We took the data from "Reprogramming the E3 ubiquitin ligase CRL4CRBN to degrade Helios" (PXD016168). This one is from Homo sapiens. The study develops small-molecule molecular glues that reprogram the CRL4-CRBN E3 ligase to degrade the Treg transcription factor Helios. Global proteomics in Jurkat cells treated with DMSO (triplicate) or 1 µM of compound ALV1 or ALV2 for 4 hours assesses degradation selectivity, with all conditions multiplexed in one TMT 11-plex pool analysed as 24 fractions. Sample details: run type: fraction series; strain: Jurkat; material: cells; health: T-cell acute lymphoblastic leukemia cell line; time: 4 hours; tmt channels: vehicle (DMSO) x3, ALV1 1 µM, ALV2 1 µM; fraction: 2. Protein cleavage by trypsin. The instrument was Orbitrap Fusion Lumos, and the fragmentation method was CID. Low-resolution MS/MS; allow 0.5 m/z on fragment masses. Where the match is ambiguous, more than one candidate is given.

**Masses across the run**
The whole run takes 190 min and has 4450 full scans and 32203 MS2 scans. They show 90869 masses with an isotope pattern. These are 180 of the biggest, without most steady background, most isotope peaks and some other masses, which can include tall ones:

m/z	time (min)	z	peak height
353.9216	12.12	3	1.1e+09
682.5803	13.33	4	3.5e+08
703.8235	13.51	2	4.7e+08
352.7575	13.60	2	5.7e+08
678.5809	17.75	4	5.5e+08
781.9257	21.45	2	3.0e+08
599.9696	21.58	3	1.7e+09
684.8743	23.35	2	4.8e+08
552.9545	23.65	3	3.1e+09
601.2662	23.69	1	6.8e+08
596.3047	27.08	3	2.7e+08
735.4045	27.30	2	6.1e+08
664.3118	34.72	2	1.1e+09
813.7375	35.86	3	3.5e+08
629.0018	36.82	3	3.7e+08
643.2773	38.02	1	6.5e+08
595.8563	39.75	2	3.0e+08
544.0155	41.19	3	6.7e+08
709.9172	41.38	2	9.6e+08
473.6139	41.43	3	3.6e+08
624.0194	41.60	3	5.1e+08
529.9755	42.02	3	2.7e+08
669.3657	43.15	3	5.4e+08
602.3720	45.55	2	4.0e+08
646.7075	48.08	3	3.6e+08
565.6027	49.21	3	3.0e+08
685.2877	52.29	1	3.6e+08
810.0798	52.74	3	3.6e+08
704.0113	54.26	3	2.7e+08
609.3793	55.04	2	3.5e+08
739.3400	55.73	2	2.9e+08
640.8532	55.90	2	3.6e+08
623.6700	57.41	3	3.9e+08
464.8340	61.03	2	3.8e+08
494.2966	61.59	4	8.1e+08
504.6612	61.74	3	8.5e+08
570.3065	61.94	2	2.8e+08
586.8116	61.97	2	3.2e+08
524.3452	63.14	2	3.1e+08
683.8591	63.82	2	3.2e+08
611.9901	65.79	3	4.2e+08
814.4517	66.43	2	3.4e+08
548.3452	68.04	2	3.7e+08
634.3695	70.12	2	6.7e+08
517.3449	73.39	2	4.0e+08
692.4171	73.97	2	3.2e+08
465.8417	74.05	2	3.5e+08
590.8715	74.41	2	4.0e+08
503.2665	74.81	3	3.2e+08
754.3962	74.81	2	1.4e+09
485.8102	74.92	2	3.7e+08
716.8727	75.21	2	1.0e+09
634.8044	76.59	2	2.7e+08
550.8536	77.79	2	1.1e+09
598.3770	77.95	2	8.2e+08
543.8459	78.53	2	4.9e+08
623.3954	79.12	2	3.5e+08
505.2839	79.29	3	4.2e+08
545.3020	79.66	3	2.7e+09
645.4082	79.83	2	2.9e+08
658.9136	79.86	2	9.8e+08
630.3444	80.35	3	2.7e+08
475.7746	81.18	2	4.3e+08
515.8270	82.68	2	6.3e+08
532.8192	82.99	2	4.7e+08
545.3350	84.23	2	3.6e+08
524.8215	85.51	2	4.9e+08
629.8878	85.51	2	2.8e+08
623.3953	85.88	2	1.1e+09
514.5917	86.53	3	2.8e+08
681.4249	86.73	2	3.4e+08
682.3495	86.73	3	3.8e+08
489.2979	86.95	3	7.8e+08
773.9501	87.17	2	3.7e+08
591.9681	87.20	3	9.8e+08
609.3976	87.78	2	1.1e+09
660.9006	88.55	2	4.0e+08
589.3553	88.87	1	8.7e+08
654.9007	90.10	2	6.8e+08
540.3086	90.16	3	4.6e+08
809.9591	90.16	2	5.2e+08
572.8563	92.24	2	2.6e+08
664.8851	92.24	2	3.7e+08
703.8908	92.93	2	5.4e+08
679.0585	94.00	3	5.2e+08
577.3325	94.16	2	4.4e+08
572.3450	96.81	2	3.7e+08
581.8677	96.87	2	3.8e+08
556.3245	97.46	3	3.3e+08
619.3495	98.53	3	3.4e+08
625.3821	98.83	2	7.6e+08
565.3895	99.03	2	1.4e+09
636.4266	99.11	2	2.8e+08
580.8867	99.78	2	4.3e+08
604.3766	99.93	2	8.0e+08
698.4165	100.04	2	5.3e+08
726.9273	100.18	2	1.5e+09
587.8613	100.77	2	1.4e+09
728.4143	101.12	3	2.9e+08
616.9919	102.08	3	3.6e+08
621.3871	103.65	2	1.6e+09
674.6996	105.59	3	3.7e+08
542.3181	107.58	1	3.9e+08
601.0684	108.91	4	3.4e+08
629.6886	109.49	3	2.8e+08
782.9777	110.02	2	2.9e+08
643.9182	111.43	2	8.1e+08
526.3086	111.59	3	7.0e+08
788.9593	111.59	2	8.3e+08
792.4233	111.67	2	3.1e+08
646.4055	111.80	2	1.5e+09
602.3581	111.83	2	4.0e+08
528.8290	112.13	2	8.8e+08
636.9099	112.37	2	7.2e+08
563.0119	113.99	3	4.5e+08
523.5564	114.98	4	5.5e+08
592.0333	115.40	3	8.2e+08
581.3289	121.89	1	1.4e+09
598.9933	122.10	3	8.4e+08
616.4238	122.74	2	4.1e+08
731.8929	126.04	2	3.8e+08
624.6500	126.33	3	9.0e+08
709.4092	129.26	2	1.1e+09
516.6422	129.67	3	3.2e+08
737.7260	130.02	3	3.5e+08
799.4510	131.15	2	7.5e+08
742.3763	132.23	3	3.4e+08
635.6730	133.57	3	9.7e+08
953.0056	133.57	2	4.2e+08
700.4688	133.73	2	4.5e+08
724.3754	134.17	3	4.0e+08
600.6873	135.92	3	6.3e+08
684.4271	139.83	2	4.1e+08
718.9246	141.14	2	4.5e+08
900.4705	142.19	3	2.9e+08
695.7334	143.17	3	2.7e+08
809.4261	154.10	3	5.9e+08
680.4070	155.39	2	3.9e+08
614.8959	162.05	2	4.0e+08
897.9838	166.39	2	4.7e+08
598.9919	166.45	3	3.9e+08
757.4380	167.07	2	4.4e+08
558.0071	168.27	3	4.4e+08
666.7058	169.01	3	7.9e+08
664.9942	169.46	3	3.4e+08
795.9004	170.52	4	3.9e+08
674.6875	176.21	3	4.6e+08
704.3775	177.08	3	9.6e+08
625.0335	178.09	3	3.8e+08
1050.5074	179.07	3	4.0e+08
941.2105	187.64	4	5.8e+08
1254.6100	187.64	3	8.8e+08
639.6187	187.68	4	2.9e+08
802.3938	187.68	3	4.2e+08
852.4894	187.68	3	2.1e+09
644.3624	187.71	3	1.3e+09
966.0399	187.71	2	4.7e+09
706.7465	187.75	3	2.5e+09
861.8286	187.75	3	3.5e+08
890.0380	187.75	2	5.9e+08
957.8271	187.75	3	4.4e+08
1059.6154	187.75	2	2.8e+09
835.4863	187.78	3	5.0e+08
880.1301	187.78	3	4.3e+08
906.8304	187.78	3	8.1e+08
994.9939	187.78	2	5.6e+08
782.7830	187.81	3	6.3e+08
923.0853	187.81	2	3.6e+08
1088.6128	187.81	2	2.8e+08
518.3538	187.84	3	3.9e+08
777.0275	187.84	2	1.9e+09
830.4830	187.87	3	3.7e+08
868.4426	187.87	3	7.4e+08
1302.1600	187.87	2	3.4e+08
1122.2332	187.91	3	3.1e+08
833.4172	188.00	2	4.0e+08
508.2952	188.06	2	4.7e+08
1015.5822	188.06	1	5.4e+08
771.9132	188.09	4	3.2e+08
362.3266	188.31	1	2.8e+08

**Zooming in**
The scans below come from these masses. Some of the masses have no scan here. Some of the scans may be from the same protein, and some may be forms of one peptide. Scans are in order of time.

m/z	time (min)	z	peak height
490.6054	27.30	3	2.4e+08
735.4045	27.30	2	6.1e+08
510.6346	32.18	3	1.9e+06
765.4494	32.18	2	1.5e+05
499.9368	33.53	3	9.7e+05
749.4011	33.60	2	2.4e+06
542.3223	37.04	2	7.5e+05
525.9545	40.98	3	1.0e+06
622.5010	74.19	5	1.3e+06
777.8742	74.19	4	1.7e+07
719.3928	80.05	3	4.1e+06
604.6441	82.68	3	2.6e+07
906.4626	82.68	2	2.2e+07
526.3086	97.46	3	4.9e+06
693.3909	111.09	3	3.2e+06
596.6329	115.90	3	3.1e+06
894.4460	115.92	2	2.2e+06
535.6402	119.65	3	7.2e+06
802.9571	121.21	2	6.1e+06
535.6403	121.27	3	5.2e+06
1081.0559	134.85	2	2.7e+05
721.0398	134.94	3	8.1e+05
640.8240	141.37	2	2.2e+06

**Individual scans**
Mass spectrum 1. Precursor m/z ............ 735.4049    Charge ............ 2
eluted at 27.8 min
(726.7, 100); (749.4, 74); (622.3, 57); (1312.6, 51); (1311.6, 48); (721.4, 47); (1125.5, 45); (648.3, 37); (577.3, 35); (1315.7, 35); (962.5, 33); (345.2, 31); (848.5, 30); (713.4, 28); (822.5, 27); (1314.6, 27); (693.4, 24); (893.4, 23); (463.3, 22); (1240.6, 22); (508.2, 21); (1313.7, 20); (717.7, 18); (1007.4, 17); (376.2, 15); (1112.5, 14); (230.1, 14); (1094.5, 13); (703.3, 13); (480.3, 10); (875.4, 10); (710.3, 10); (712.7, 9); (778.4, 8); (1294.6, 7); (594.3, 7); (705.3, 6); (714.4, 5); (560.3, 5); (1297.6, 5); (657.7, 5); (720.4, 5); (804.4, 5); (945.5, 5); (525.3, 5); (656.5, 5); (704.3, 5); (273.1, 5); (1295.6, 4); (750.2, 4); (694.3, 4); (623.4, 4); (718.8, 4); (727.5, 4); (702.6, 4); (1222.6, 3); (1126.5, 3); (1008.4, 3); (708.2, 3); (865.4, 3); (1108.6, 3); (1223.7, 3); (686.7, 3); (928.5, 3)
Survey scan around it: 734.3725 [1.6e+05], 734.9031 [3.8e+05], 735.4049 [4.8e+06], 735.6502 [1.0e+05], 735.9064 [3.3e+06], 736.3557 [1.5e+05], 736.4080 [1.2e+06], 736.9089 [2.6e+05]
Possible identities:
  (tmt)-DYNVTANSK(tmt), probability 99%
Peak annotations:
(726.7, 100) "prec-H2O++"; (749.4, 74) "y5"; (622.3, 57) "b3"; (1312.6, 51) "?"; (1311.6, 48) "?"; (721.4, 47) "b4"; (1125.5, 45) "y8"; (648.3, 37) "y4"; (577.3, 35) "y3"; (1315.7, 35) "?"; (962.5, 33) "y7"; (345.2, 31) "b1"; (848.5, 30) "y6"; (713.4, 28) "?"; (822.5, 27) "b5"; (1314.6, 27) "?"; (693.4, 24) "a4"; (893.4, 23) "b6"; (463.3, 22) "y2"; (1240.6, 22) "?"; (508.2, 21) "b2"; (1313.7, 20) "?"; (717.7, 18) "?"; (1007.4, 17) "b7"; (376.2, 15) "y1"; (1112.5, 14) "?"; (230.1, 14) "?"; (1094.5, 13) "b8"; (703.3, 13) "b4-H2O"; (480.3, 10) "a2"; (875.4, 10) "b6-H2O"; (710.3, 10) "?"; (712.7, 9) "?"; (778.4, 8) "?"; (1294.6, 7) "?"; (594.3, 7) "a3"; (705.3, 6) "?"; (714.4, 5) "?"; (560.3, 5) "y3-NH3"; (1297.6, 5) "?"; (657.7, 5) "?"; (720.4, 5) "?"; (804.4, 5) "b5-H2O"; (945.5, 5) "y7-NH3"; (525.3, 5) "?"; (656.5, 5) "?"; (704.3, 5) "?"; (273.1, 5) "?"; (1295.6, 4) "?"; (750.2, 4) "?"; (694.3, 4) "?"; (623.4, 4) "b3 13C"; (718.8, 4) "?"; (727.5, 4) "?"; (702.6, 4) "?"; (1222.6, 3) "?"; (1126.5, 3) "y8 13C"; (1008.4, 3) "b7 13C"; (708.2, 3) "?"; (865.4, 3) "a6"; (1108.6, 3) "y8-NH3"; (1223.7, 3) "?"; (686.7, 3) "?"; (928.5, 3) "?"

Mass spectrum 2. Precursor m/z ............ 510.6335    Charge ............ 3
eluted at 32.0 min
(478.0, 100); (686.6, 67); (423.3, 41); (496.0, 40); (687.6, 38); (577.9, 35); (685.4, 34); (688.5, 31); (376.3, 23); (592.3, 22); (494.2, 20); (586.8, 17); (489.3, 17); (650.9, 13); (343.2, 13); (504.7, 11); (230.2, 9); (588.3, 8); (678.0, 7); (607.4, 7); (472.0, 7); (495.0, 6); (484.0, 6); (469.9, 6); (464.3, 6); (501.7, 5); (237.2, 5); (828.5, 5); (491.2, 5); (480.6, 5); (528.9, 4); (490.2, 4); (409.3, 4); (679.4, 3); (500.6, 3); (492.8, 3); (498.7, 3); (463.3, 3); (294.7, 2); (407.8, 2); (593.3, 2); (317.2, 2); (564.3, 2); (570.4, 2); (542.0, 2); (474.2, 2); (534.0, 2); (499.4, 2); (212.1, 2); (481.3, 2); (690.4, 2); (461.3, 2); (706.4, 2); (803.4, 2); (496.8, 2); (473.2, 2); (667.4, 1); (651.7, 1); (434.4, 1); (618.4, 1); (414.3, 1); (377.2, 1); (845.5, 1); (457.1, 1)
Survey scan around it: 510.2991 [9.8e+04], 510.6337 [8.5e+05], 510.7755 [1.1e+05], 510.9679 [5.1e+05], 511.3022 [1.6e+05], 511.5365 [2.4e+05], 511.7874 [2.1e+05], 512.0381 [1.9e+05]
Possible identities:
  (tmt)-SFQPRPPDK(tmt), probability 99%
Peak annotations:
(478.0, 100) "?"; (686.6, 67) "?"; (423.3, 41) "b5++"; (496.0, 40) "?"; (687.6, 38) "?"; (577.9, 35) "b8++"; (685.4, 34) "y4"; (688.5, 31) "?"; (376.3, 23) "y1"; (592.3, 22) "b3"; (494.2, 20) "?"; (586.8, 17) "?"; (489.3, 17) "?"; (650.9, 13) "?"; (343.2, 13) "y4++"; (504.7, 11) "prec-H2O+++"; (230.2, 9) "?"; (588.3, 8) "y3"; (678.0, 7) "?"; (607.4, 7) "y8++"; (472.0, 7) "?"; (495.0, 6) "?"; (484.0, 6) "?"; (469.9, 6) "y6++"; (464.3, 6) "b2"; (501.7, 5) "?"; (237.2, 5) "?"; (828.5, 5) "b5-NH3"; (491.2, 5) "y2"; (480.6, 5) "?"; (528.9, 4) "?"; (490.2, 4) "?"; (409.3, 4) "?"; (679.4, 3) "?"; (500.6, 3) "?"; (492.8, 3) "?"; (498.7, 3) "?"; (463.3, 3) "?"; (294.7, 2) "y3++"; (407.8, 2) "?"; (593.3, 2) "b3 13C"; (317.2, 2) "b1"; (564.3, 2) "a3"; (570.4, 2) "y3-H2O"; (542.0, 2) "?"; (474.2, 2) "?"; (534.0, 2) "?"; (499.4, 2) "?"; (212.1, 2) "?"; (481.3, 2) "?"; (690.4, 2) "?"; (461.3, 2) "?"; (706.4, 2) "?"; (803.4, 2) "?"; (496.8, 2) "?"; (473.2, 2) "?"; (667.4, 1) "?"; (651.7, 1) "?"; (434.4, 1) "?"; (618.4, 1) "?"; (414.3, 1) "?"; (377.2, 1) "y1 13C"; (845.5, 1) "b5"; (457.1, 1) "?"

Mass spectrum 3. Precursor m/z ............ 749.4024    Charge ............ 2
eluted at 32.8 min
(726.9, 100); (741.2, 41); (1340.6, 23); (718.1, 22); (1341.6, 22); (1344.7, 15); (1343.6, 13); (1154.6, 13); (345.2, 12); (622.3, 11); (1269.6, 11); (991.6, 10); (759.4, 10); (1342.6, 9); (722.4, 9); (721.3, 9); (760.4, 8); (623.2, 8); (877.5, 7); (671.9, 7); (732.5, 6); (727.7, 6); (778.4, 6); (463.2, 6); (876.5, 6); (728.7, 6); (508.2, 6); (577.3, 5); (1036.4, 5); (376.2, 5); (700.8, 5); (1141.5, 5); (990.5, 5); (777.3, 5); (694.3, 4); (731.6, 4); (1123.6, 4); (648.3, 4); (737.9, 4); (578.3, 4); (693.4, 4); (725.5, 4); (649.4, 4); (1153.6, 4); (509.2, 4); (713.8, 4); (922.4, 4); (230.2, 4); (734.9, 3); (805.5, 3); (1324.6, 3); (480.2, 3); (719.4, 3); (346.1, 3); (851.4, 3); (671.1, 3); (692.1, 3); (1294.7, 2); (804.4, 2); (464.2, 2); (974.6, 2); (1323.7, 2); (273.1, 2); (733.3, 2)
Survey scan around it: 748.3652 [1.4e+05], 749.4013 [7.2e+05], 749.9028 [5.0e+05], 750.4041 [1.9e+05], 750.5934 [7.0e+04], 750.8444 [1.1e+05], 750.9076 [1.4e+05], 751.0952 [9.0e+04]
Against scan 1, this peptide measures about 27.99 Da heavier. The peaks in common include scan 1's b1, b2, b3, b4, y1, y2, y3 and y4. Shifted by that mass: scan 1's y5 to 777.3, y6 to 876.5, y7 to 990.5, y8 to 1153.6.
Possible identities:
  (tmt)-DYNVT(fo)ANSK(tmt), probability 85%
Peak annotations:
(726.9, 100) "?"; (741.2, 41) "prec-NH3++"; (1340.6, 23) "?"; (718.1, 22) "?"; (1341.6, 22) "?"; (1344.7, 15) "?"; (1343.6, 13) "?"; (1154.6, 13) "?"; (345.2, 12) "b1"; (622.3, 11) "b3"; (1269.6, 11) "?"; (991.6, 10) "?"; (759.4, 10) "y5-H2O"; (1342.6, 9) "?"; (722.4, 9) "?"; (721.3, 9) "b4"; (760.4, 8) "?"; (623.2, 8) "?"; (877.5, 7) "?"; (671.9, 7) "?"; (732.5, 6) "?"; (727.7, 6) "?"; (778.4, 6) "?"; (463.2, 6) "y2"; (876.5, 6) "y6"; (728.7, 6) "?"; (508.2, 6) "b2"; (577.3, 5) "y3"; (1036.4, 5) "?"; (376.2, 5) "y1"; (700.8, 5) "?"; (1141.5, 5) "?"; (990.5, 5) "y7"; (777.3, 5) "y5"; (694.3, 4) "?"; (731.6, 4) "?"; (1123.6, 4) "?"; (648.3, 4) "y4"; (737.9, 4) "?"; (578.3, 4) "?"; (693.4, 4) "a4"; (725.5, 4) "?"; (649.4, 4) "?"; (1153.6, 4) "y8"; (509.2, 4) "?"; (713.8, 4) "?"; (922.4, 4) "?"; (230.2, 4) "?"; (734.9, 3) "?"; (805.5, 3) "?"; (1324.6, 3) "?"; (480.2, 3) "a2"; (719.4, 3) "?"; (346.1, 3) "?"; (851.4, 3) "?"; (671.1, 3) "?"; (692.1, 3) "?"; (1294.7, 2) "?"; (804.4, 2) "?"; (464.2, 2) "y2 13C"; (974.6, 2) "?"; (1323.7, 2) "?"; (273.1, 2) "?"; (733.3, 2) "?"

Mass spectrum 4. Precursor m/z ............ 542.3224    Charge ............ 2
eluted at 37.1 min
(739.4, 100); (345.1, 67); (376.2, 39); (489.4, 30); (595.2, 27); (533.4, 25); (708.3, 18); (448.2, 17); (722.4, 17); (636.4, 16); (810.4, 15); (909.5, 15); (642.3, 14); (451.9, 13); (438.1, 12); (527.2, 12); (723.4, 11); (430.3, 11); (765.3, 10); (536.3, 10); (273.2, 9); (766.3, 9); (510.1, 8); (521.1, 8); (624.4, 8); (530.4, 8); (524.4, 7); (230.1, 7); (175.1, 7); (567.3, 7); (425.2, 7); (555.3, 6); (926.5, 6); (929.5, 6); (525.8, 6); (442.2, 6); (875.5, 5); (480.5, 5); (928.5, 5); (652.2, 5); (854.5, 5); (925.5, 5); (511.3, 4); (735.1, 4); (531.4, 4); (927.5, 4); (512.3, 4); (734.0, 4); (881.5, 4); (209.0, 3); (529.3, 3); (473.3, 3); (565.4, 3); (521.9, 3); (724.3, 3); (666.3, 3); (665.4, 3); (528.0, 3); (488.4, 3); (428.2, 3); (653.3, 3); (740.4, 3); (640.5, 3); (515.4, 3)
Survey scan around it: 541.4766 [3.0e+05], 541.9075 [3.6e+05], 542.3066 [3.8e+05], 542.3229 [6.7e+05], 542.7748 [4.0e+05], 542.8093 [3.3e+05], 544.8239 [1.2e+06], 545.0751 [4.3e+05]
Possible identities:
  (tmt)-DPLSPAVR, probability 99%
Peak annotations:
(739.4, 100) "y7"; (345.1, 67) "y3 or b1"; (376.2, 39) "?"; (489.4, 30) "?"; (595.2, 27) "?"; (533.4, 25) "prec-H2O++"; (708.3, 18) "?"; (448.2, 17) "?"; (722.4, 17) "y7-NH3"; (636.4, 16) "?"; (810.4, 15) "b6"; (909.5, 15) "b7"; (642.3, 14) "y6 or b4"; (451.9, 13) "?"; (438.1, 12) "?"; (527.2, 12) "a3"; (723.4, 11) "?"; (430.3, 11) "?"; (765.3, 10) "?"; (536.3, 10) "?"; (273.2, 9) "?"; (766.3, 9) "?"; (510.1, 8) "?"; (521.1, 8) "?"; (624.4, 8) "?"; (530.4, 8) "?"; (524.4, 7) "?"; (230.1, 7) "?"; (175.1, 7) "y1"; (567.3, 7) "?"; (425.2, 7) "?"; (555.3, 6) "b3"; (926.5, 6) "?"; (929.5, 6) "?"; (525.8, 6) "?"; (442.2, 6) "?"; (875.5, 5) "?"; (480.5, 5) "?"; (928.5, 5) "?"; (652.2, 5) "?"; (854.5, 5) "?"; (925.5, 5) "?"; (511.3, 4) "?"; (735.1, 4) "?"; (531.4, 4) "?"; (927.5, 4) "?"; (512.3, 4) "?"; (734.0, 4) "?"; (881.5, 4) "a7"; (209.0, 3) "?"; (529.3, 3) "y5"; (473.3, 3) "?"; (565.4, 3) "?"; (521.9, 3) "?"; (724.3, 3) "?"; (666.3, 3) "?"; (665.4, 3) "?"; (528.0, 3) "?"; (488.4, 3) "?"; (428.2, 3) "?"; (653.3, 3) "?"; (740.4, 3) "y7 13C"; (640.5, 3) "?"; (515.4, 3) "?"

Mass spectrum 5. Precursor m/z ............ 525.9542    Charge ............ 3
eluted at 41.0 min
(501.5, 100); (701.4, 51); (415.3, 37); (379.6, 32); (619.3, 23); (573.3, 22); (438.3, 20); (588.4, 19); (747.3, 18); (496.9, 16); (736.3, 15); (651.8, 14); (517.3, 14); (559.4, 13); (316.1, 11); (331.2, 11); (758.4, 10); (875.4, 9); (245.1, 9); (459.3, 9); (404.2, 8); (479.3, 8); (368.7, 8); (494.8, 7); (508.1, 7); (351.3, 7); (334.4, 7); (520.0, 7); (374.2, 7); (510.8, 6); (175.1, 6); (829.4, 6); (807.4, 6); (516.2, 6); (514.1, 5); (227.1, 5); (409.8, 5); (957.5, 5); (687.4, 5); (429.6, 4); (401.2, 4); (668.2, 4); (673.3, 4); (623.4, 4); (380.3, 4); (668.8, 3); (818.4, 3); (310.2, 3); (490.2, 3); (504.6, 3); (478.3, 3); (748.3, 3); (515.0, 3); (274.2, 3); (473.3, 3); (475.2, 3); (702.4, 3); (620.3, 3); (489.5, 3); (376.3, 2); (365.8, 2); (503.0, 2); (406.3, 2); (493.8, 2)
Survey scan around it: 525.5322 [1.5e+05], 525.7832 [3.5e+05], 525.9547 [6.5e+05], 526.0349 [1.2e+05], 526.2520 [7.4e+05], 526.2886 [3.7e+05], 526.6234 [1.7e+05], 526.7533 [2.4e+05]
Possible identities:
  (tmt)-SSALLGAQC(cam)QGVR, probability 99%
Peak annotations:
(501.5, 100) "?"; (701.4, 51) "b5 or b12++"; (415.3, 37) "b7++"; (379.6, 32) "b6++"; (619.3, 23) "y5"; (573.3, 22) "?"; (438.3, 20) "y8++"; (588.4, 19) "b4"; (747.3, 18) "y6"; (496.9, 16) "?"; (736.3, 15) "?"; (651.8, 14) "b11++"; (517.3, 14) "?"; (559.4, 13) "b9++"; (316.1, 11) "?"; (331.2, 11) "y3"; (758.4, 10) "b6"; (875.4, 9) "y8"; (245.1, 9) "?"; (459.3, 9) "y4"; (404.2, 8) "b2"; (479.3, 8) "b8++"; (368.7, 8) "?"; (494.8, 7) "y9++"; (508.1, 7) "?"; (351.3, 7) "?"; (334.4, 7) "?"; (520.0, 7) "?"; (374.2, 7) "y6++"; (510.8, 6) "?"; (175.1, 6) "y1"; (829.4, 6) "b7"; (807.4, 6) "?"; (516.2, 6) "?"; (514.1, 5) "?"; (227.1, 5) "?"; (409.8, 5) "y7++"; (957.5, 5) "b8"; (687.4, 5) "?"; (429.6, 4) "?"; (401.2, 4) "?"; (668.2, 4) "?"; (673.3, 4) "?"; (623.4, 4) "b10++"; (380.3, 4) "?"; (668.8, 3) "?"; (818.4, 3) "y7"; (310.2, 3) "?"; (490.2, 3) "?"; (504.6, 3) "?"; (478.3, 3) "?"; (748.3, 3) "y6 13C"; (515.0, 3) "?"; (274.2, 3) "y2"; (473.3, 3) "?"; (475.2, 3) "b3"; (702.4, 3) "?"; (620.3, 3) "y5 13C"; (489.5, 3) "?"; (376.3, 2) "?"; (365.8, 2) "?"; (503.0, 2) "?"; (406.3, 2) "?"; (493.8, 2) "?"

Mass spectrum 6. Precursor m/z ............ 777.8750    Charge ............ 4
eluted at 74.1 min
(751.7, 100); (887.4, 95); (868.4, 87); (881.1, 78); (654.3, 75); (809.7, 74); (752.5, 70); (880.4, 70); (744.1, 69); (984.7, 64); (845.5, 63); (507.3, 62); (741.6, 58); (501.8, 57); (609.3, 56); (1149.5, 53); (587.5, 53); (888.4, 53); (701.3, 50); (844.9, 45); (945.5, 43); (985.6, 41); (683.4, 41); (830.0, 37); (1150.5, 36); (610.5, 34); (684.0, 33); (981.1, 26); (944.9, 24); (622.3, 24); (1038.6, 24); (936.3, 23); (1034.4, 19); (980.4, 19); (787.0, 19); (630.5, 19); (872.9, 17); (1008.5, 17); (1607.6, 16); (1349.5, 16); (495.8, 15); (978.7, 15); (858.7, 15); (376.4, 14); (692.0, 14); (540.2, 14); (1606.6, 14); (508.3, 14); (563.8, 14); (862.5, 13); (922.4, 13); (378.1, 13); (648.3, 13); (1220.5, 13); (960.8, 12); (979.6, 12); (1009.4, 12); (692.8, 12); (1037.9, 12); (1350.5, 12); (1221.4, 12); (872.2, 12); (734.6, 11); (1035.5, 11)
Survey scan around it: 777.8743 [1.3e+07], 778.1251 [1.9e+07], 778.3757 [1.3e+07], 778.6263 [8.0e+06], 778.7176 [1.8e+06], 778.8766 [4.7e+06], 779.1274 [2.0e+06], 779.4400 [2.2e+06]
Possible identities:
  (tmt)-DTYYDFDAEAADHK(tmt)QEEDMK(tmt), probability 99%
Peak annotations:
(751.7, 100) "?"; (887.4, 95) "b5"; (868.4, 87) "b18+++"; (881.1, 78) "?"; (654.3, 75) "y13+++"; (809.7, 74) "y9++"; (752.5, 70) "?"; (880.4, 70) "y5"; (744.1, 69) "?"; (984.7, 64) "?"; (845.5, 63) "?"; (507.3, 62) "y2"; (741.6, 58) "y15+++"; (501.8, 57) "?"; (609.3, 56) "b3"; (1149.5, 53) "b7"; (587.5, 53) "y11+++"; (888.4, 53) "b5 13C"; (701.3, 50) "b14+++"; (844.9, 45) "y10++"; (945.5, 43) "?"; (985.6, 41) "?"; (683.4, 41) "y7++"; (830.0, 37) "b17+++"; (1150.5, 36) "b7 13C"; (610.5, 34) "?"; (684.0, 33) "?"; (981.1, 26) "?"; (944.9, 24) "y12++"; (622.3, 24) "y3"; (1038.6, 24) "?"; (936.3, 23) "?"; (1034.4, 19) "b6"; (980.4, 19) "y13++"; (787.0, 19) "b16+++"; (630.5, 19) "y12+++"; (872.9, 17) "?"; (1008.5, 17) "y6"; (1607.6, 16) "b12 13C"; (1349.5, 16) "b9"; (495.8, 15) "?"; (978.7, 15) "?"; (858.7, 15) "?"; (376.4, 14) "y1 or y4++"; (692.0, 14) "?"; (540.2, 14) "?"; (1606.6, 14) "b12"; (508.3, 14) "y2 13C"; (563.8, 14) "y10+++"; (862.5, 13) "?"; (922.4, 13) "y19+++"; (378.1, 13) "?"; (648.3, 13) "?"; (1220.5, 13) "b8"; (960.8, 12) "?"; (979.6, 12) "?"; (1009.4, 12) "y6 13C"; (692.8, 12) "?"; (1037.9, 12) "y14++"; (1350.5, 12) "b9 13C"; (1221.4, 12) "b8 13C"; (872.2, 12) "b13++ or y11-NH3++"; (734.6, 11) "?"; (1035.5, 11) "b6 13C"

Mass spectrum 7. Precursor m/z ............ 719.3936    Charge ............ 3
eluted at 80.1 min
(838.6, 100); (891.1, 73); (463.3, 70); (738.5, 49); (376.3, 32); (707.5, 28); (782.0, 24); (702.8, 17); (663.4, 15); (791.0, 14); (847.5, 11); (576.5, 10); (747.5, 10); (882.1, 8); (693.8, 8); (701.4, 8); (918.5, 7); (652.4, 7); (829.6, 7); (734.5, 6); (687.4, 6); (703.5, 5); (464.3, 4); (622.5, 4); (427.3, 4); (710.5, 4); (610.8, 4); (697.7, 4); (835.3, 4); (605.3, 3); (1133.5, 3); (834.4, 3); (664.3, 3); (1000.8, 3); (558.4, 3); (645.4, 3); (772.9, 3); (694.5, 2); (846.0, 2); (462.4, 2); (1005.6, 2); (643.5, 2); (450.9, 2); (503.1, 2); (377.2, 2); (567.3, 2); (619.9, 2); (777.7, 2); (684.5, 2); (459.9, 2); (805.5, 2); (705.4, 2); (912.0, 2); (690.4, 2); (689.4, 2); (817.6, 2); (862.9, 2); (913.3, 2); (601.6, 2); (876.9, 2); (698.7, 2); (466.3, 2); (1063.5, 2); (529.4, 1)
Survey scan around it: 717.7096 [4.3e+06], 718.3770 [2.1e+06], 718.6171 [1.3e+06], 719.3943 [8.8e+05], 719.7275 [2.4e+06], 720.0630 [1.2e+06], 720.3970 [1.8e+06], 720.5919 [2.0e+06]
Possible identities:
  (tmt)-C(cam)SQISLSQSTTASLSK(tmt), probability 99%
Peak annotations:
(838.6, 100) "b14-H2O++"; (891.1, 73) "b15++"; (463.3, 70) "y2"; (738.5, 49) "b12-H2O++"; (376.3, 32) "y1"; (707.5, 28) "?"; (782.0, 24) "b13-H2O++"; (702.8, 17) "b11-H2O++"; (663.4, 15) "y4"; (791.0, 14) "b13++"; (847.5, 11) "b14++"; (576.5, 10) "y3 or y9++"; (747.5, 10) "b12++"; (882.1, 8) "b15-H2O++"; (693.8, 8) "?"; (701.4, 8) "b4-NH3"; (918.5, 7) "b6"; (652.4, 7) "b10-H2O++"; (829.6, 7) "?"; (734.5, 6) "y5"; (687.4, 6) "?"; (703.5, 5) "?"; (464.3, 4) "y2 13C"; (622.5, 4) "?"; (427.3, 4) "?"; (710.5, 4) "?"; (610.8, 4) "?"; (697.7, 4) "?"; (835.3, 4) "?"; (605.3, 3) "b3"; (1133.5, 3) "b8"; (834.4, 3) "?"; (664.3, 3) "y4 13C"; (1000.8, 3) "?"; (558.4, 3) "?"; (645.4, 3) "y4-H2O"; (772.9, 3) "?"; (694.5, 2) "?"; (846.0, 2) "?"; (462.4, 2) "?"; (1005.6, 2) "?"; (643.5, 2) "?"; (450.9, 2) "?"; (503.1, 2) "?"; (377.2, 2) "y1 13C"; (567.3, 2) "?"; (619.9, 2) "?"; (777.7, 2) "?"; (684.5, 2) "?"; (459.9, 2) "?"; (805.5, 2) "?"; (705.4, 2) "?"; (912.0, 2) "?"; (690.4, 2) "?"; (689.4, 2) "?"; (817.6, 2) "?"; (862.9, 2) "?"; (913.3, 2) "?"; (601.6, 2) "?"; (876.9, 2) "?"; (698.7, 2) "?"; (466.3, 2) "?"; (1063.5, 2) "?"; (529.4, 1) "?"

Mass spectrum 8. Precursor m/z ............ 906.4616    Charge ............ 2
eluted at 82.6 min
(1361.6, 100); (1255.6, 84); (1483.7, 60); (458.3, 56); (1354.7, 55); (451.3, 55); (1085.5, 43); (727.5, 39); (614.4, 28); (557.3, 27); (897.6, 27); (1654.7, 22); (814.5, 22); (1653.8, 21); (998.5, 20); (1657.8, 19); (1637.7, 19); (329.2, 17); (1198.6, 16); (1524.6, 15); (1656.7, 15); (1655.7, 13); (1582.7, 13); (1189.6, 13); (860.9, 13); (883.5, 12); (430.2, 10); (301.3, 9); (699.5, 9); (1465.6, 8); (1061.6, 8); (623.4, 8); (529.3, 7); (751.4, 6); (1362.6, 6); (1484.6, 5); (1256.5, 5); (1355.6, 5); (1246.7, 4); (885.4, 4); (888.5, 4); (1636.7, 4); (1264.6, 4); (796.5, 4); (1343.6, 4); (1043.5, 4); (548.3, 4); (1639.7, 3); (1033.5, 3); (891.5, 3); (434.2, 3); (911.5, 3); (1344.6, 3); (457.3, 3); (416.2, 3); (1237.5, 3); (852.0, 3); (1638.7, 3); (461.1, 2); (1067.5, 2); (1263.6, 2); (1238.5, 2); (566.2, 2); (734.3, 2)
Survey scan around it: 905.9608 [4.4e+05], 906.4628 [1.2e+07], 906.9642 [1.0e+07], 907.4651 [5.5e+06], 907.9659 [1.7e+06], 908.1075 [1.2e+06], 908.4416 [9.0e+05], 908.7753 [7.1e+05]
Possible identities:
  (tmt)-VEVGLSSC(cam)QGDYIR, probability 99%
Peak annotations:
(1361.6, 100) "b11"; (1255.6, 84) "y11"; (1483.7, 60) "y13"; (458.3, 56) "b2"; (1354.7, 55) "y12"; (451.3, 55) "y3"; (1085.5, 43) "y9"; (727.5, 39) "b5"; (614.4, 28) "b4"; (557.3, 27) "b3"; (897.6, 27) "prec-H2O++"; (1654.7, 22) "?"; (814.5, 22) "b6"; (1653.8, 21) "?"; (998.5, 20) "y8"; (1657.8, 19) "?"; (1637.7, 19) "b13"; (329.2, 17) "b1"; (1198.6, 16) "y10"; (1524.6, 15) "b12"; (1656.7, 15) "?"; (1655.7, 13) "?"; (1582.7, 13) "?"; (1189.6, 13) "b9"; (860.9, 13) "?"; (883.5, 12) "b7-H2O"; (430.2, 10) "a2"; (301.3, 9) "a1"; (699.5, 9) "a5"; (1465.6, 8) "y13-H2O"; (1061.6, 8) "b8"; (623.4, 8) "y5"; (529.3, 7) "a3"; (751.4, 6) "y6"; (1362.6, 6) "b11 13C"; (1484.6, 5) "y13 13C"; (1256.5, 5) "y11 13C"; (1355.6, 5) "y12 13C"; (1246.7, 4) "b10"; (885.4, 4) "?"; (888.5, 4) "?"; (1636.7, 4) "?"; (1264.6, 4) "?"; (796.5, 4) "b6-H2O"; (1343.6, 4) "b11-H2O"; (1043.5, 4) "b8-H2O"; (548.3, 4) "y4-H2O"; (1639.7, 3) "?"; (1033.5, 3) "a8"; (891.5, 3) "?"; (434.2, 3) "y3-NH3"; (911.5, 3) "y7"; (1344.6, 3) "?"; (457.3, 3) "?"; (416.2, 3) "?"; (1237.5, 3) "y11-H2O"; (852.0, 3) "?"; (1638.7, 3) "b13 13C"; (461.1, 2) "?"; (1067.5, 2) "y9-H2O"; (1263.6, 2) "?"; (1238.5, 2) "?"; (566.2, 2) "y4"; (734.3, 2) "y6-NH3"

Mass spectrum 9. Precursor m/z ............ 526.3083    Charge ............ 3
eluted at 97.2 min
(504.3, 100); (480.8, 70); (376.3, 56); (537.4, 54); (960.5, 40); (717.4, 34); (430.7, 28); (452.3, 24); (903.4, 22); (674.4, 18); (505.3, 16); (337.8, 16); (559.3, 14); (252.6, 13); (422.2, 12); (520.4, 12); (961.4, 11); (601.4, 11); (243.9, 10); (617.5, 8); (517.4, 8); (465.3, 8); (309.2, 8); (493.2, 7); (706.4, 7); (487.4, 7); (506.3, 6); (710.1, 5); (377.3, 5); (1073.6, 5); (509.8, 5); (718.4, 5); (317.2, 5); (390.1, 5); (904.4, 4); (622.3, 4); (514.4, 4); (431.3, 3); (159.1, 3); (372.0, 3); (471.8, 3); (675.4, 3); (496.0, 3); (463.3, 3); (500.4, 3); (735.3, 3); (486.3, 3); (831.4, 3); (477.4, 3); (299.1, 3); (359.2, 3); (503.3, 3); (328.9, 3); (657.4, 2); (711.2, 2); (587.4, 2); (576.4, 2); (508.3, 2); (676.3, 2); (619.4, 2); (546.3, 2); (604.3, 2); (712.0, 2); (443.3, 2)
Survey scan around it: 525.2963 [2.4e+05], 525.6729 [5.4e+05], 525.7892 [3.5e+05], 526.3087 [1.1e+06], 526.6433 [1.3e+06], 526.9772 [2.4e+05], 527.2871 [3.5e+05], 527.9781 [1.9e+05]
Possible identities:
  (tmt)-SADTLWGIQK(tmt), probability 99%
Peak annotations:
(504.3, 100) "y2"; (480.8, 70) "b7++"; (376.3, 56) "y1"; (537.4, 54) "b8++"; (960.5, 40) "b7"; (717.4, 34) "b5"; (430.7, 28) "y5++"; (452.3, 24) "b6++"; (903.4, 22) "b6"; (674.4, 18) "y4"; (505.3, 16) "y2 13C"; (337.8, 16) "y4++"; (559.3, 14) "?"; (252.6, 13) "?"; (422.2, 12) "y5-NH3++ or y5-H2O++"; (520.4, 12) "prec-H2O+++"; (961.4, 11) "b7 13C"; (601.4, 11) "b9++"; (243.9, 10) "?"; (617.5, 8) "y3"; (517.4, 8) "?"; (465.3, 8) "?"; (309.2, 8) "y3++"; (493.2, 7) "?"; (706.4, 7) "?"; (487.4, 7) "?"; (506.3, 6) "?"; (710.1, 5) "?"; (377.3, 5) "y1 13C"; (1073.6, 5) "b8"; (509.8, 5) "?"; (718.4, 5) "b5 13C"; (317.2, 5) "b1"; (390.1, 5) "?"; (904.4, 4) "b6 13C"; (622.3, 4) "?"; (514.4, 4) "?"; (431.3, 3) "?"; (159.1, 3) "imm. W"; (372.0, 3) "?"; (471.8, 3) "?"; (675.4, 3) "y4 13C"; (496.0, 3) "?"; (463.3, 3) "?"; (500.4, 3) "?"; (735.3, 3) "?"; (486.3, 3) "y2-H2O"; (831.4, 3) "?"; (477.4, 3) "?"; (299.1, 3) "?"; (359.2, 3) "?"; (503.3, 3) "b3"; (328.9, 3) "?"; (657.4, 2) "y4-NH3"; (711.2, 2) "?"; (587.4, 2) "?"; (576.4, 2) "?"; (508.3, 2) "?"; (676.3, 2) "?"; (619.4, 2) "?"; (546.3, 2) "?"; (604.3, 2) "b4"; (712.0, 2) "?"; (443.3, 2) "?"

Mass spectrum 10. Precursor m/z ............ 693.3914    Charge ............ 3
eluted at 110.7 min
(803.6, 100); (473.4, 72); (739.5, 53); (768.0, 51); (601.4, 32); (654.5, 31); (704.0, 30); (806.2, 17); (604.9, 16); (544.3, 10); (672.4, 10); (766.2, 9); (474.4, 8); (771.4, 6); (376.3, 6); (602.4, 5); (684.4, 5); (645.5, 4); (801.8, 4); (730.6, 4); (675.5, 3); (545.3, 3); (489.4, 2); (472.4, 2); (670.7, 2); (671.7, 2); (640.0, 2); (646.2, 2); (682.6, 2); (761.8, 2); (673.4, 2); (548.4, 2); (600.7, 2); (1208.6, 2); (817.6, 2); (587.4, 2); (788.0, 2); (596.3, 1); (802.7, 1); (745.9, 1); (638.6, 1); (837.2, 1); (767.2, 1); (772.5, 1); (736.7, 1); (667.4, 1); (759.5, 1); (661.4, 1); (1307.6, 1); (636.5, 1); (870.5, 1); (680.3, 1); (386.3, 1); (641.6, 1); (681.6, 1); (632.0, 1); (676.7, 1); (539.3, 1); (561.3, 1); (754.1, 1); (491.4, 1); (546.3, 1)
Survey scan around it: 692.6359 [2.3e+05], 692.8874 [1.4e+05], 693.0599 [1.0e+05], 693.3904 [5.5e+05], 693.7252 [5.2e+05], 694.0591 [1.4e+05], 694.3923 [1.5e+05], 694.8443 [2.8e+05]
Possible identities:
  (tmt)-EM(ox)SSSTLNLVVAGAPK(tmt), probability 99%
Peak annotations:
(803.6, 100) "b14++"; (473.4, 72) "y2"; (739.5, 53) "b12++"; (768.0, 51) "b13++"; (601.4, 32) "y4"; (654.5, 31) "b10++ or y5-H2O"; (704.0, 30) "b11++"; (806.2, 17) "?"; (604.9, 16) "b9++"; (544.3, 10) "y3"; (672.4, 10) "y5"; (766.2, 9) "?"; (474.4, 8) "y2 13C"; (771.4, 6) "y6"; (376.3, 6) "y1"; (602.4, 5) "y4 13C"; (684.4, 5) "?"; (645.5, 4) "b10-H2O++"; (801.8, 4) "?"; (730.6, 4) "b12-H2O++"; (675.5, 3) "?"; (545.3, 3) "y3 13C"; (489.4, 2) "?"; (472.4, 2) "?"; (670.7, 2) "?"; (671.7, 2) "?"; (640.0, 2) "?"; (646.2, 2) "?"; (682.6, 2) "?"; (761.8, 2) "?"; (673.4, 2) "y5 13C"; (548.4, 2) "?"; (600.7, 2) "?"; (1208.6, 2) "?"; (817.6, 2) "?"; (587.4, 2) "?"; (788.0, 2) "?"; (596.3, 1) "?"; (802.7, 1) "?"; (745.9, 1) "?"; (638.6, 1) "?"; (837.2, 1) "?"; (767.2, 1) "?"; (772.5, 1) "y6 13C"; (736.7, 1) "?"; (667.4, 1) "?"; (759.5, 1) "?"; (661.4, 1) "?"; (1307.6, 1) "?"; (636.5, 1) "?"; (870.5, 1) "?"; (680.3, 1) "?"; (386.3, 1) "?"; (641.6, 1) "?"; (681.6, 1) "?"; (632.0, 1) "?"; (676.7, 1) "?"; (539.3, 1) "?"; (561.3, 1) "?"; (754.1, 1) "?"; (491.4, 1) "?"; (546.3, 1) "?"

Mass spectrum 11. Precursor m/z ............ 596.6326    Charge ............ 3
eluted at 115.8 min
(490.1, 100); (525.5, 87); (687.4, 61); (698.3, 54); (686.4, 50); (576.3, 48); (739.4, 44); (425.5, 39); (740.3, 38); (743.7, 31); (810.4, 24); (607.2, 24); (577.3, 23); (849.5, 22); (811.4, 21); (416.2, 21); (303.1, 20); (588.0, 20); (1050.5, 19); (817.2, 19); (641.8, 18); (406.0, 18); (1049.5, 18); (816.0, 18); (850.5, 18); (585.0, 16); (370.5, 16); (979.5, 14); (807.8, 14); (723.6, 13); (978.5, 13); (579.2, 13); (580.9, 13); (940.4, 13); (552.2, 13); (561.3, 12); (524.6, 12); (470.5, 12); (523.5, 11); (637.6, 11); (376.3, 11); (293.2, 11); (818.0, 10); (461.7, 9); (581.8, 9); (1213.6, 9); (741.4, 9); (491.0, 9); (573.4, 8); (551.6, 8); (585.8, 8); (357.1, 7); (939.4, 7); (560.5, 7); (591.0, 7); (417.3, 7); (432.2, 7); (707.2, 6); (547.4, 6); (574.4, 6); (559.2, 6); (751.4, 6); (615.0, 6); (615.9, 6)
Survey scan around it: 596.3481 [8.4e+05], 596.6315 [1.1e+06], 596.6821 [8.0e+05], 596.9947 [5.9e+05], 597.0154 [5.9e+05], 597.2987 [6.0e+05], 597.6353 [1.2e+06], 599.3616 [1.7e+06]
Possible identities:
  (tmt)-VDELYEAYC(cam)IQR, probability 99%
Peak annotations:
(490.1, 100) "b6++"; (525.5, 87) "b7++"; (687.4, 61) "?"; (698.3, 54) "?"; (686.4, 50) "b4"; (576.3, 48) "y4"; (739.4, 44) "y5"; (425.5, 39) "b5++"; (740.3, 38) "?"; (743.7, 31) "b10++"; (810.4, 24) "y6"; (607.2, 24) "?"; (577.3, 23) "y4 13C"; (849.5, 22) "b5"; (811.4, 21) "?"; (416.2, 21) "y3"; (303.1, 20) "y2"; (588.0, 20) "?"; (1050.5, 19) "?"; (817.2, 19) "?"; (641.8, 18) "?"; (406.0, 18) "y6++"; (1049.5, 18) "b7"; (816.0, 18) "?"; (850.5, 18) "?"; (585.0, 16) "?"; (370.5, 16) "y5++"; (979.5, 14) "?"; (807.8, 14) "?"; (723.6, 13) "?"; (978.5, 13) "b6"; (579.2, 13) "?"; (580.9, 13) "?"; (940.4, 13) "?"; (552.2, 13) "y8++"; (561.3, 12) "?"; (524.6, 12) "?"; (470.5, 12) "y7++"; (523.5, 11) "?"; (637.6, 11) "?"; (376.3, 11) "?"; (293.2, 11) "?"; (818.0, 10) "?"; (461.7, 9) "?"; (581.8, 9) "?"; (1213.6, 9) "?"; (741.4, 9) "?"; (491.0, 9) "?"; (573.4, 8) "b3"; (551.6, 8) "?"; (585.8, 8) "?"; (357.1, 7) "?"; (939.4, 7) "y7"; (560.5, 7) "?"; (591.0, 7) "?"; (417.3, 7) "y3 13C"; (432.2, 7) "?"; (707.2, 6) "?"; (547.4, 6) "?"; (574.4, 6) "?"; (559.2, 6) "y4-NH3"; (751.4, 6) "?"; (615.0, 6) "?"; (615.9, 6) "?"

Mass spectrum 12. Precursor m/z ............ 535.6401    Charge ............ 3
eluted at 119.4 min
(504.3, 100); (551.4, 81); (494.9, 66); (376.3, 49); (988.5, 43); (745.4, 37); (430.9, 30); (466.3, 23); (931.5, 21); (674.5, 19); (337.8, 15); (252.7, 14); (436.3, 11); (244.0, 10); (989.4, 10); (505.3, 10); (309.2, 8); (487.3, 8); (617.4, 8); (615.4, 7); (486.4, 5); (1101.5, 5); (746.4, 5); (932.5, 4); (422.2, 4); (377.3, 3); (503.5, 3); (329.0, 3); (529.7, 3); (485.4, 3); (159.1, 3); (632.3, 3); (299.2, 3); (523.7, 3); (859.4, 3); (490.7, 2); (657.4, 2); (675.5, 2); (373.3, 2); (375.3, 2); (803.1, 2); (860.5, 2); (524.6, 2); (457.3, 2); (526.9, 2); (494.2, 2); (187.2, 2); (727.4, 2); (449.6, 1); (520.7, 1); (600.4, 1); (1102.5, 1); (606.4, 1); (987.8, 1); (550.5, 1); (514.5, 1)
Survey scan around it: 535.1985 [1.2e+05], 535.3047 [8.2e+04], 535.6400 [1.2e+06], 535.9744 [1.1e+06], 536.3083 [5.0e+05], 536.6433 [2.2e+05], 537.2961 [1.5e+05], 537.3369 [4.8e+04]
Possible identities:
  (tmt)-S(fo)ADTLWGIQK(tmt), probability 45%
  (tmt)-SADT(fo)LWGIQK(tmt), probability 45%
The fragments leave the site open.
Peak annotations under the best match:
(504.3, 100) "y2"; (551.4, 81) "b8++"; (494.9, 66) "b7++"; (376.3, 49) "y1"; (988.5, 43) "b7"; (745.4, 37) "b5"; (430.9, 30) "y5++"; (466.3, 23) "b6++"; (931.5, 21) "b6"; (674.5, 19) "y4"; (337.8, 15) "y4++"; (252.7, 14) "y2++"; (436.3, 11) "?"; (244.0, 10) "?"; (989.4, 10) "b7 13C"; (505.3, 10) "y2 13C"; (309.2, 8) "y3++"; (487.3, 8) "?"; (617.4, 8) "y3"; (615.4, 7) "b9++"; (486.4, 5) "?"; (1101.5, 5) "b8"; (746.4, 5) "b5 13C"; (932.5, 4) "b6 13C"; (422.2, 4) "?"; (377.3, 3) "y1 13C"; (503.5, 3) "?"; (329.0, 3) "?"; (529.7, 3) "?"; (485.4, 3) "?"; (159.1, 3) "imm. W"; (632.3, 3) "b4"; (299.2, 3) "?"; (523.7, 3) "?"; (859.4, 3) "?"; (490.7, 2) "?"; (657.4, 2) "y4-NH3"; (675.5, 2) "y4 13C"; (373.3, 2) "b5++"; (375.3, 2) "?"; (803.1, 2) "?"; (860.5, 2) "?"; (524.6, 2) "?"; (457.3, 2) "?"; (526.9, 2) "?"; (494.2, 2) "?"; (187.2, 2) "?"; (727.4, 2) "?"; (449.6, 1) "?"; (520.7, 1) "?"; (600.4, 1) "?"; (1102.5, 1) "b8 13C"; (606.4, 1) "?"; (987.8, 1) "?"; (550.5, 1) "?"; (514.5, 1) "?"

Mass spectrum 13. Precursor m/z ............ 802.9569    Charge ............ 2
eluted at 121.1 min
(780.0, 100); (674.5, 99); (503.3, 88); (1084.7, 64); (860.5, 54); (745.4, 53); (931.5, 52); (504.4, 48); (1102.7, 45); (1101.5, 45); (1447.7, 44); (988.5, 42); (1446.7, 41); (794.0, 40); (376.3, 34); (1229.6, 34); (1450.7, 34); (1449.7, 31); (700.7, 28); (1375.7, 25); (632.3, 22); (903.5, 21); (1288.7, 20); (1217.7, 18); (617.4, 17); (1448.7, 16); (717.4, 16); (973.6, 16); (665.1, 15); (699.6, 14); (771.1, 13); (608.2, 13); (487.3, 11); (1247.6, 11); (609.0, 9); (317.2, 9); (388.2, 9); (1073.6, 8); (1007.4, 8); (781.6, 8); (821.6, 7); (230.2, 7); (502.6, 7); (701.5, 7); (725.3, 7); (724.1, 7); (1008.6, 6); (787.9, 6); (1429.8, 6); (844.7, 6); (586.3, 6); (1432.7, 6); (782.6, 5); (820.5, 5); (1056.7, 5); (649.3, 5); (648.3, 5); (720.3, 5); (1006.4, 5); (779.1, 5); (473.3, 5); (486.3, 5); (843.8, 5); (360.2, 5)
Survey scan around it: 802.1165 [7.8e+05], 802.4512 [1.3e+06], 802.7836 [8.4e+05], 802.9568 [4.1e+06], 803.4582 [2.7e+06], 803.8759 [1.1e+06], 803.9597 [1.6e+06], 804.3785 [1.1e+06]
Relative to scan 9, the neutral mass is about 28.00 Da heavier. Shared peaks include scan 9's b1, b3, y1, y2, y3 and y4. Shifted by that mass: that scan's b4 to 632.3, b5 to 745.4, b6 to 931.5, b7 to 988.5, b8 to 1101.5.
Possible identities:
  (tmt)-SADT(fo)LWGIQK(tmt), probability 90%
Peak annotations:
(780.0, 100) "?"; (674.5, 99) "y4"; (503.3, 88) "b3"; (1084.7, 64) "?"; (860.5, 54) "y5"; (745.4, 53) "b5"; (931.5, 52) "b6"; (504.4, 48) "y2"; (1102.7, 45) "y7"; (1101.5, 45) "b8"; (1447.7, 44) "?"; (988.5, 42) "b7"; (1446.7, 41) "?"; (794.0, 40) "prec-H2O++"; (376.3, 34) "y1"; (1229.6, 34) "b9"; (1450.7, 34) "?"; (1449.7, 31) "?"; (700.7, 28) "?"; (1375.7, 25) "?"; (632.3, 22) "b4"; (903.5, 21) "a6"; (1288.7, 20) "y9"; (1217.7, 18) "y8"; (617.4, 17) "y3"; (1448.7, 16) "?"; (717.4, 16) "a5"; (973.6, 16) "y6"; (665.1, 15) "?"; (699.6, 14) "?"; (771.1, 13) "?"; (608.2, 13) "?"; (487.3, 11) "y2-NH3 or y6++"; (1247.6, 11) "?"; (609.0, 9) "?"; (317.2, 9) "b1"; (388.2, 9) "b2"; (1073.6, 8) "a8"; (1007.4, 8) "?"; (781.6, 8) "?"; (821.6, 7) "?"; (230.2, 7) "?"; (502.6, 7) "?"; (701.5, 7) "?"; (725.3, 7) "?"; (724.1, 7) "?"; (1008.6, 6) "?"; (787.9, 6) "?"; (1429.8, 6) "?"; (844.7, 6) "?"; (586.3, 6) "?"; (1432.7, 6) "?"; (782.6, 5) "?"; (820.5, 5) "?"; (1056.7, 5) "?"; (649.3, 5) "?"; (648.3, 5) "?"; (720.3, 5) "?"; (1006.4, 5) "?"; (779.1, 5) "?"; (473.3, 5) "?"; (486.3, 5) "y2-H2O"; (843.8, 5) "?"; (360.2, 5) "a2"

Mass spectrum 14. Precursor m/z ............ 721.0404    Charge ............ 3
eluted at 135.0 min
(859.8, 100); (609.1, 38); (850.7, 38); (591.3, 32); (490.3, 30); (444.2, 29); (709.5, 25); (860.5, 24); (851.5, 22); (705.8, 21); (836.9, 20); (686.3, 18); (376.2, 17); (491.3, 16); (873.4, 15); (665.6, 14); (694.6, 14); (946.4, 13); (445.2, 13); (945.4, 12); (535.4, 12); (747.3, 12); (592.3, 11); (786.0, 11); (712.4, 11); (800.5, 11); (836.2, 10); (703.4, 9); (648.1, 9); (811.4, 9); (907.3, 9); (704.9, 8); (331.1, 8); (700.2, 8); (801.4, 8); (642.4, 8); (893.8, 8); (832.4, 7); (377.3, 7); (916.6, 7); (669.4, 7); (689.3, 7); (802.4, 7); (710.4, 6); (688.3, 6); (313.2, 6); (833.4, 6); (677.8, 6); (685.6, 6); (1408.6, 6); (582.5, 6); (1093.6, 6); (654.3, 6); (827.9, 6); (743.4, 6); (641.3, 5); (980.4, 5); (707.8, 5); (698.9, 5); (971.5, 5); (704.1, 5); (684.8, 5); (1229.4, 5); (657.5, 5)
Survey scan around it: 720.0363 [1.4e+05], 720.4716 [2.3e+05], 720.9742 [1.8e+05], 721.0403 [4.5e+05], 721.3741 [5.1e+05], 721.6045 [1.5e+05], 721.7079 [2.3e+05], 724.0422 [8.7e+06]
Possible identities:
  TTQIPQYLFEEGYTNK(tmt), probability 99%
Peak annotations:
(859.8, 100) "y12++"; (609.1, 38) "y8++"; (850.7, 38) "?"; (591.3, 32) "y3"; (490.3, 30) "y2"; (444.2, 29) "b4"; (709.5, 25) "?"; (860.5, 24) "?"; (851.5, 22) "?"; (705.8, 21) "?"; (836.9, 20) "?"; (686.3, 18) "?"; (376.2, 17) "y1"; (491.3, 16) "?"; (873.4, 15) "?"; (665.6, 14) "y9++"; (694.6, 14) "?"; (946.4, 13) "?"; (445.2, 13) "?"; (945.4, 12) "b8"; (535.4, 12) "y7++"; (747.3, 12) "y10++"; (592.3, 11) "y3 13C"; (786.0, 11) "b13++"; (712.4, 11) "?"; (800.5, 11) "?"; (836.2, 10) "b14++"; (703.4, 9) "?"; (648.1, 9) "?"; (811.4, 9) "y5"; (907.3, 9) "?"; (704.9, 8) "?"; (331.1, 8) "b3"; (700.2, 8) "?"; (801.4, 8) "?"; (642.4, 8) "?"; (893.8, 8) "?"; (832.4, 7) "b7"; (377.3, 7) "?"; (916.6, 7) "?"; (669.4, 7) "b6"; (689.3, 7) "?"; (802.4, 7) "?"; (710.4, 6) "?"; (688.3, 6) "?"; (313.2, 6) "b3-H2O"; (833.4, 6) "?"; (677.8, 6) "?"; (685.6, 6) "?"; (1408.6, 6) "?"; (582.5, 6) "?"; (1093.6, 6) "?"; (654.3, 6) "?"; (827.9, 6) "?"; (743.4, 6) "?"; (641.3, 5) "a6"; (980.4, 5) "?"; (707.8, 5) "?"; (698.9, 5) "?"; (971.5, 5) "?"; (704.1, 5) "?"; (684.8, 5) "?"; (1229.4, 5) "?"; (657.5, 5) "?"

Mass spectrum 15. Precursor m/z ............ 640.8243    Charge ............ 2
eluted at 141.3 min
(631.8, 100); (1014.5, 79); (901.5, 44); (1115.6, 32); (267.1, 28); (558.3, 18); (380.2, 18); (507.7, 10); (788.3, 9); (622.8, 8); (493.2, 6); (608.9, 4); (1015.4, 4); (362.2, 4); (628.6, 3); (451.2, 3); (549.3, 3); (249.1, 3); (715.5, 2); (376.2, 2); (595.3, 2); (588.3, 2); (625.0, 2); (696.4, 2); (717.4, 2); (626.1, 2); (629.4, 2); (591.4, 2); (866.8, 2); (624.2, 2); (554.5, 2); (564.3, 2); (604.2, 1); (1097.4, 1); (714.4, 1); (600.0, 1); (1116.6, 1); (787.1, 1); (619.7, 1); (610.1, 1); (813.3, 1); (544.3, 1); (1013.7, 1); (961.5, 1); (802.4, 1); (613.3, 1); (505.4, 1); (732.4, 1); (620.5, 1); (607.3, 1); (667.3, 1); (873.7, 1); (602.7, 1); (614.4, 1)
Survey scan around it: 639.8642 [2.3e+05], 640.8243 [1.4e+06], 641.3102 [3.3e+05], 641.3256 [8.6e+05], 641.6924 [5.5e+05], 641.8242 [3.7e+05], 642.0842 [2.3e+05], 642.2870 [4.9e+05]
Possible identities:
  (tmt)-GWDEALLTM(ox), probability 99%
Peak annotations:
(631.8, 100) "prec-H2O++"; (1014.5, 79) "b7"; (901.5, 44) "b6"; (1115.6, 32) "b8"; (267.1, 28) "y2"; (558.3, 18) "?"; (380.2, 18) "y3"; (507.7, 10) "?"; (788.3, 9) "b5"; (622.8, 8) "?"; (493.2, 6) "y4"; (608.9, 4) "?"; (1015.4, 4) "b7 13C"; (362.2, 4) "y3-H2O"; (628.6, 3) "?"; (451.2, 3) "?"; (549.3, 3) "?"; (249.1, 3) "y2-H2O"; (715.5, 2) "?"; (376.2, 2) "?"; (595.3, 2) "?"; (588.3, 2) "?"; (625.0, 2) "?"; (696.4, 2) "?"; (717.4, 2) "?"; (626.1, 2) "?"; (629.4, 2) "?"; (591.4, 2) "?"; (866.8, 2) "?"; (624.2, 2) "?"; (554.5, 2) "?"; (564.3, 2) "?"; (604.2, 1) "?"; (1097.4, 1) "?"; (714.4, 1) "?"; (600.0, 1) "?"; (1116.6, 1) "b8 13C"; (787.1, 1) "?"; (619.7, 1) "?"; (610.1, 1) "?"; (813.3, 1) "?"; (544.3, 1) "?"; (1013.7, 1) "?"; (961.5, 1) "?"; (802.4, 1) "?"; (613.3, 1) "?"; (505.4, 1) "?"; (732.4, 1) "?"; (620.5, 1) "?"; (607.3, 1) "?"; (667.3, 1) "?"; (873.7, 1) "?"; (602.7, 1) "?"; (614.4, 1) "?"

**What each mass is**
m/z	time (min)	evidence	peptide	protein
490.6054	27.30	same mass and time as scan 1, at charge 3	(tmt)-DYNVTANSK(tmt)	LDHA
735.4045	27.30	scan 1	(tmt)-DYNVTANSK(tmt)	LDHA
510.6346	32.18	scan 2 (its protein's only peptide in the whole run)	(tmt)-SFQPRPPDK(tmt)	COX19 (rests on one peptide)
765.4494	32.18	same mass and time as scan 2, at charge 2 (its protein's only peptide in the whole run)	(tmt)-SFQPRPPDK(tmt)	COX19 (rests on one peptide)
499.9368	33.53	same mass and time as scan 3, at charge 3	(tmt)-DYNVT(fo)ANSK(tmt)	LDHA
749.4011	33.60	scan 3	(tmt)-DYNVT(fo)ANSK(tmt)	LDHA
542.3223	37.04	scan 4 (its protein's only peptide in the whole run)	(tmt)-DPLSPAVR	MTFR2 (rests on one peptide)
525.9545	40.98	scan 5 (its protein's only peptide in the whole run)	(tmt)-SSALLGAQC(cam)QGVR	KHNYN (rests on one peptide)
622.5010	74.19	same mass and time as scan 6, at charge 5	(tmt)-DTYYDFDAEAADHK(tmt)QEEDMK(tmt)	SUPT6H
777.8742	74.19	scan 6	(tmt)-DTYYDFDAEAADHK(tmt)QEEDMK(tmt)	SUPT6H
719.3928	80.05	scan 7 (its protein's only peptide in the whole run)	(tmt)-C(cam)SQISLSQSTTASLSK(tmt)	PRUNE1 (rests on one peptide)
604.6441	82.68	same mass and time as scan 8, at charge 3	(tmt)-VEVGLSSC(cam)QGDYIR	DHX16
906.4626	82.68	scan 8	(tmt)-VEVGLSSC(cam)QGDYIR	DHX16
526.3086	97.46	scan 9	(tmt)-SADTLWGIQK(tmt)	LDHA
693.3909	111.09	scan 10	(tmt)-EM(ox)SSSTLNLVVAGAPK(tmt)	PNPT1
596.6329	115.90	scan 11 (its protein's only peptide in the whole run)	(tmt)-VDELYEAYC(cam)IQR	RIPOR2 (rests on one peptide)
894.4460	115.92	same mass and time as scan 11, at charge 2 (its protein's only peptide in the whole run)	(tmt)-VDELYEAYC(cam)IQR	RIPOR2 (rests on one peptide)
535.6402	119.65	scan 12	(tmt)-S(fo)ADTLWGIQK(tmt) (site uncertain)	LDHA
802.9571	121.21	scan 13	(tmt)-SADT(fo)LWGIQK(tmt)	LDHA
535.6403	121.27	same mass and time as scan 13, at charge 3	(tmt)-SADT(fo)LWGIQK(tmt)	LDHA
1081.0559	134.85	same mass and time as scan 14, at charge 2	TTQIPQYLFEEGYTNK(tmt)	DHX16
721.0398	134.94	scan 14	TTQIPQYLFEEGYTNK(tmt)	DHX16
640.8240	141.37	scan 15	(tmt)-GWDEALLTM(ox)	FKBP3

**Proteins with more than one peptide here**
- Scans 1, 3, 9, 12 and 13: 2 peptides of L-lactate dehydrogenase A chain (LDHA, P00338). These scans cover residues 82-90 and 319-328 of its 332 residues.
- Scans 8 and 14: 2 peptides of Pre-mRNA-splicing factor ATP-dependent RNA helicase DHX16 (DHX16, O60231). These scans cover residues 429-444 and 925-938 of its 1041 residues.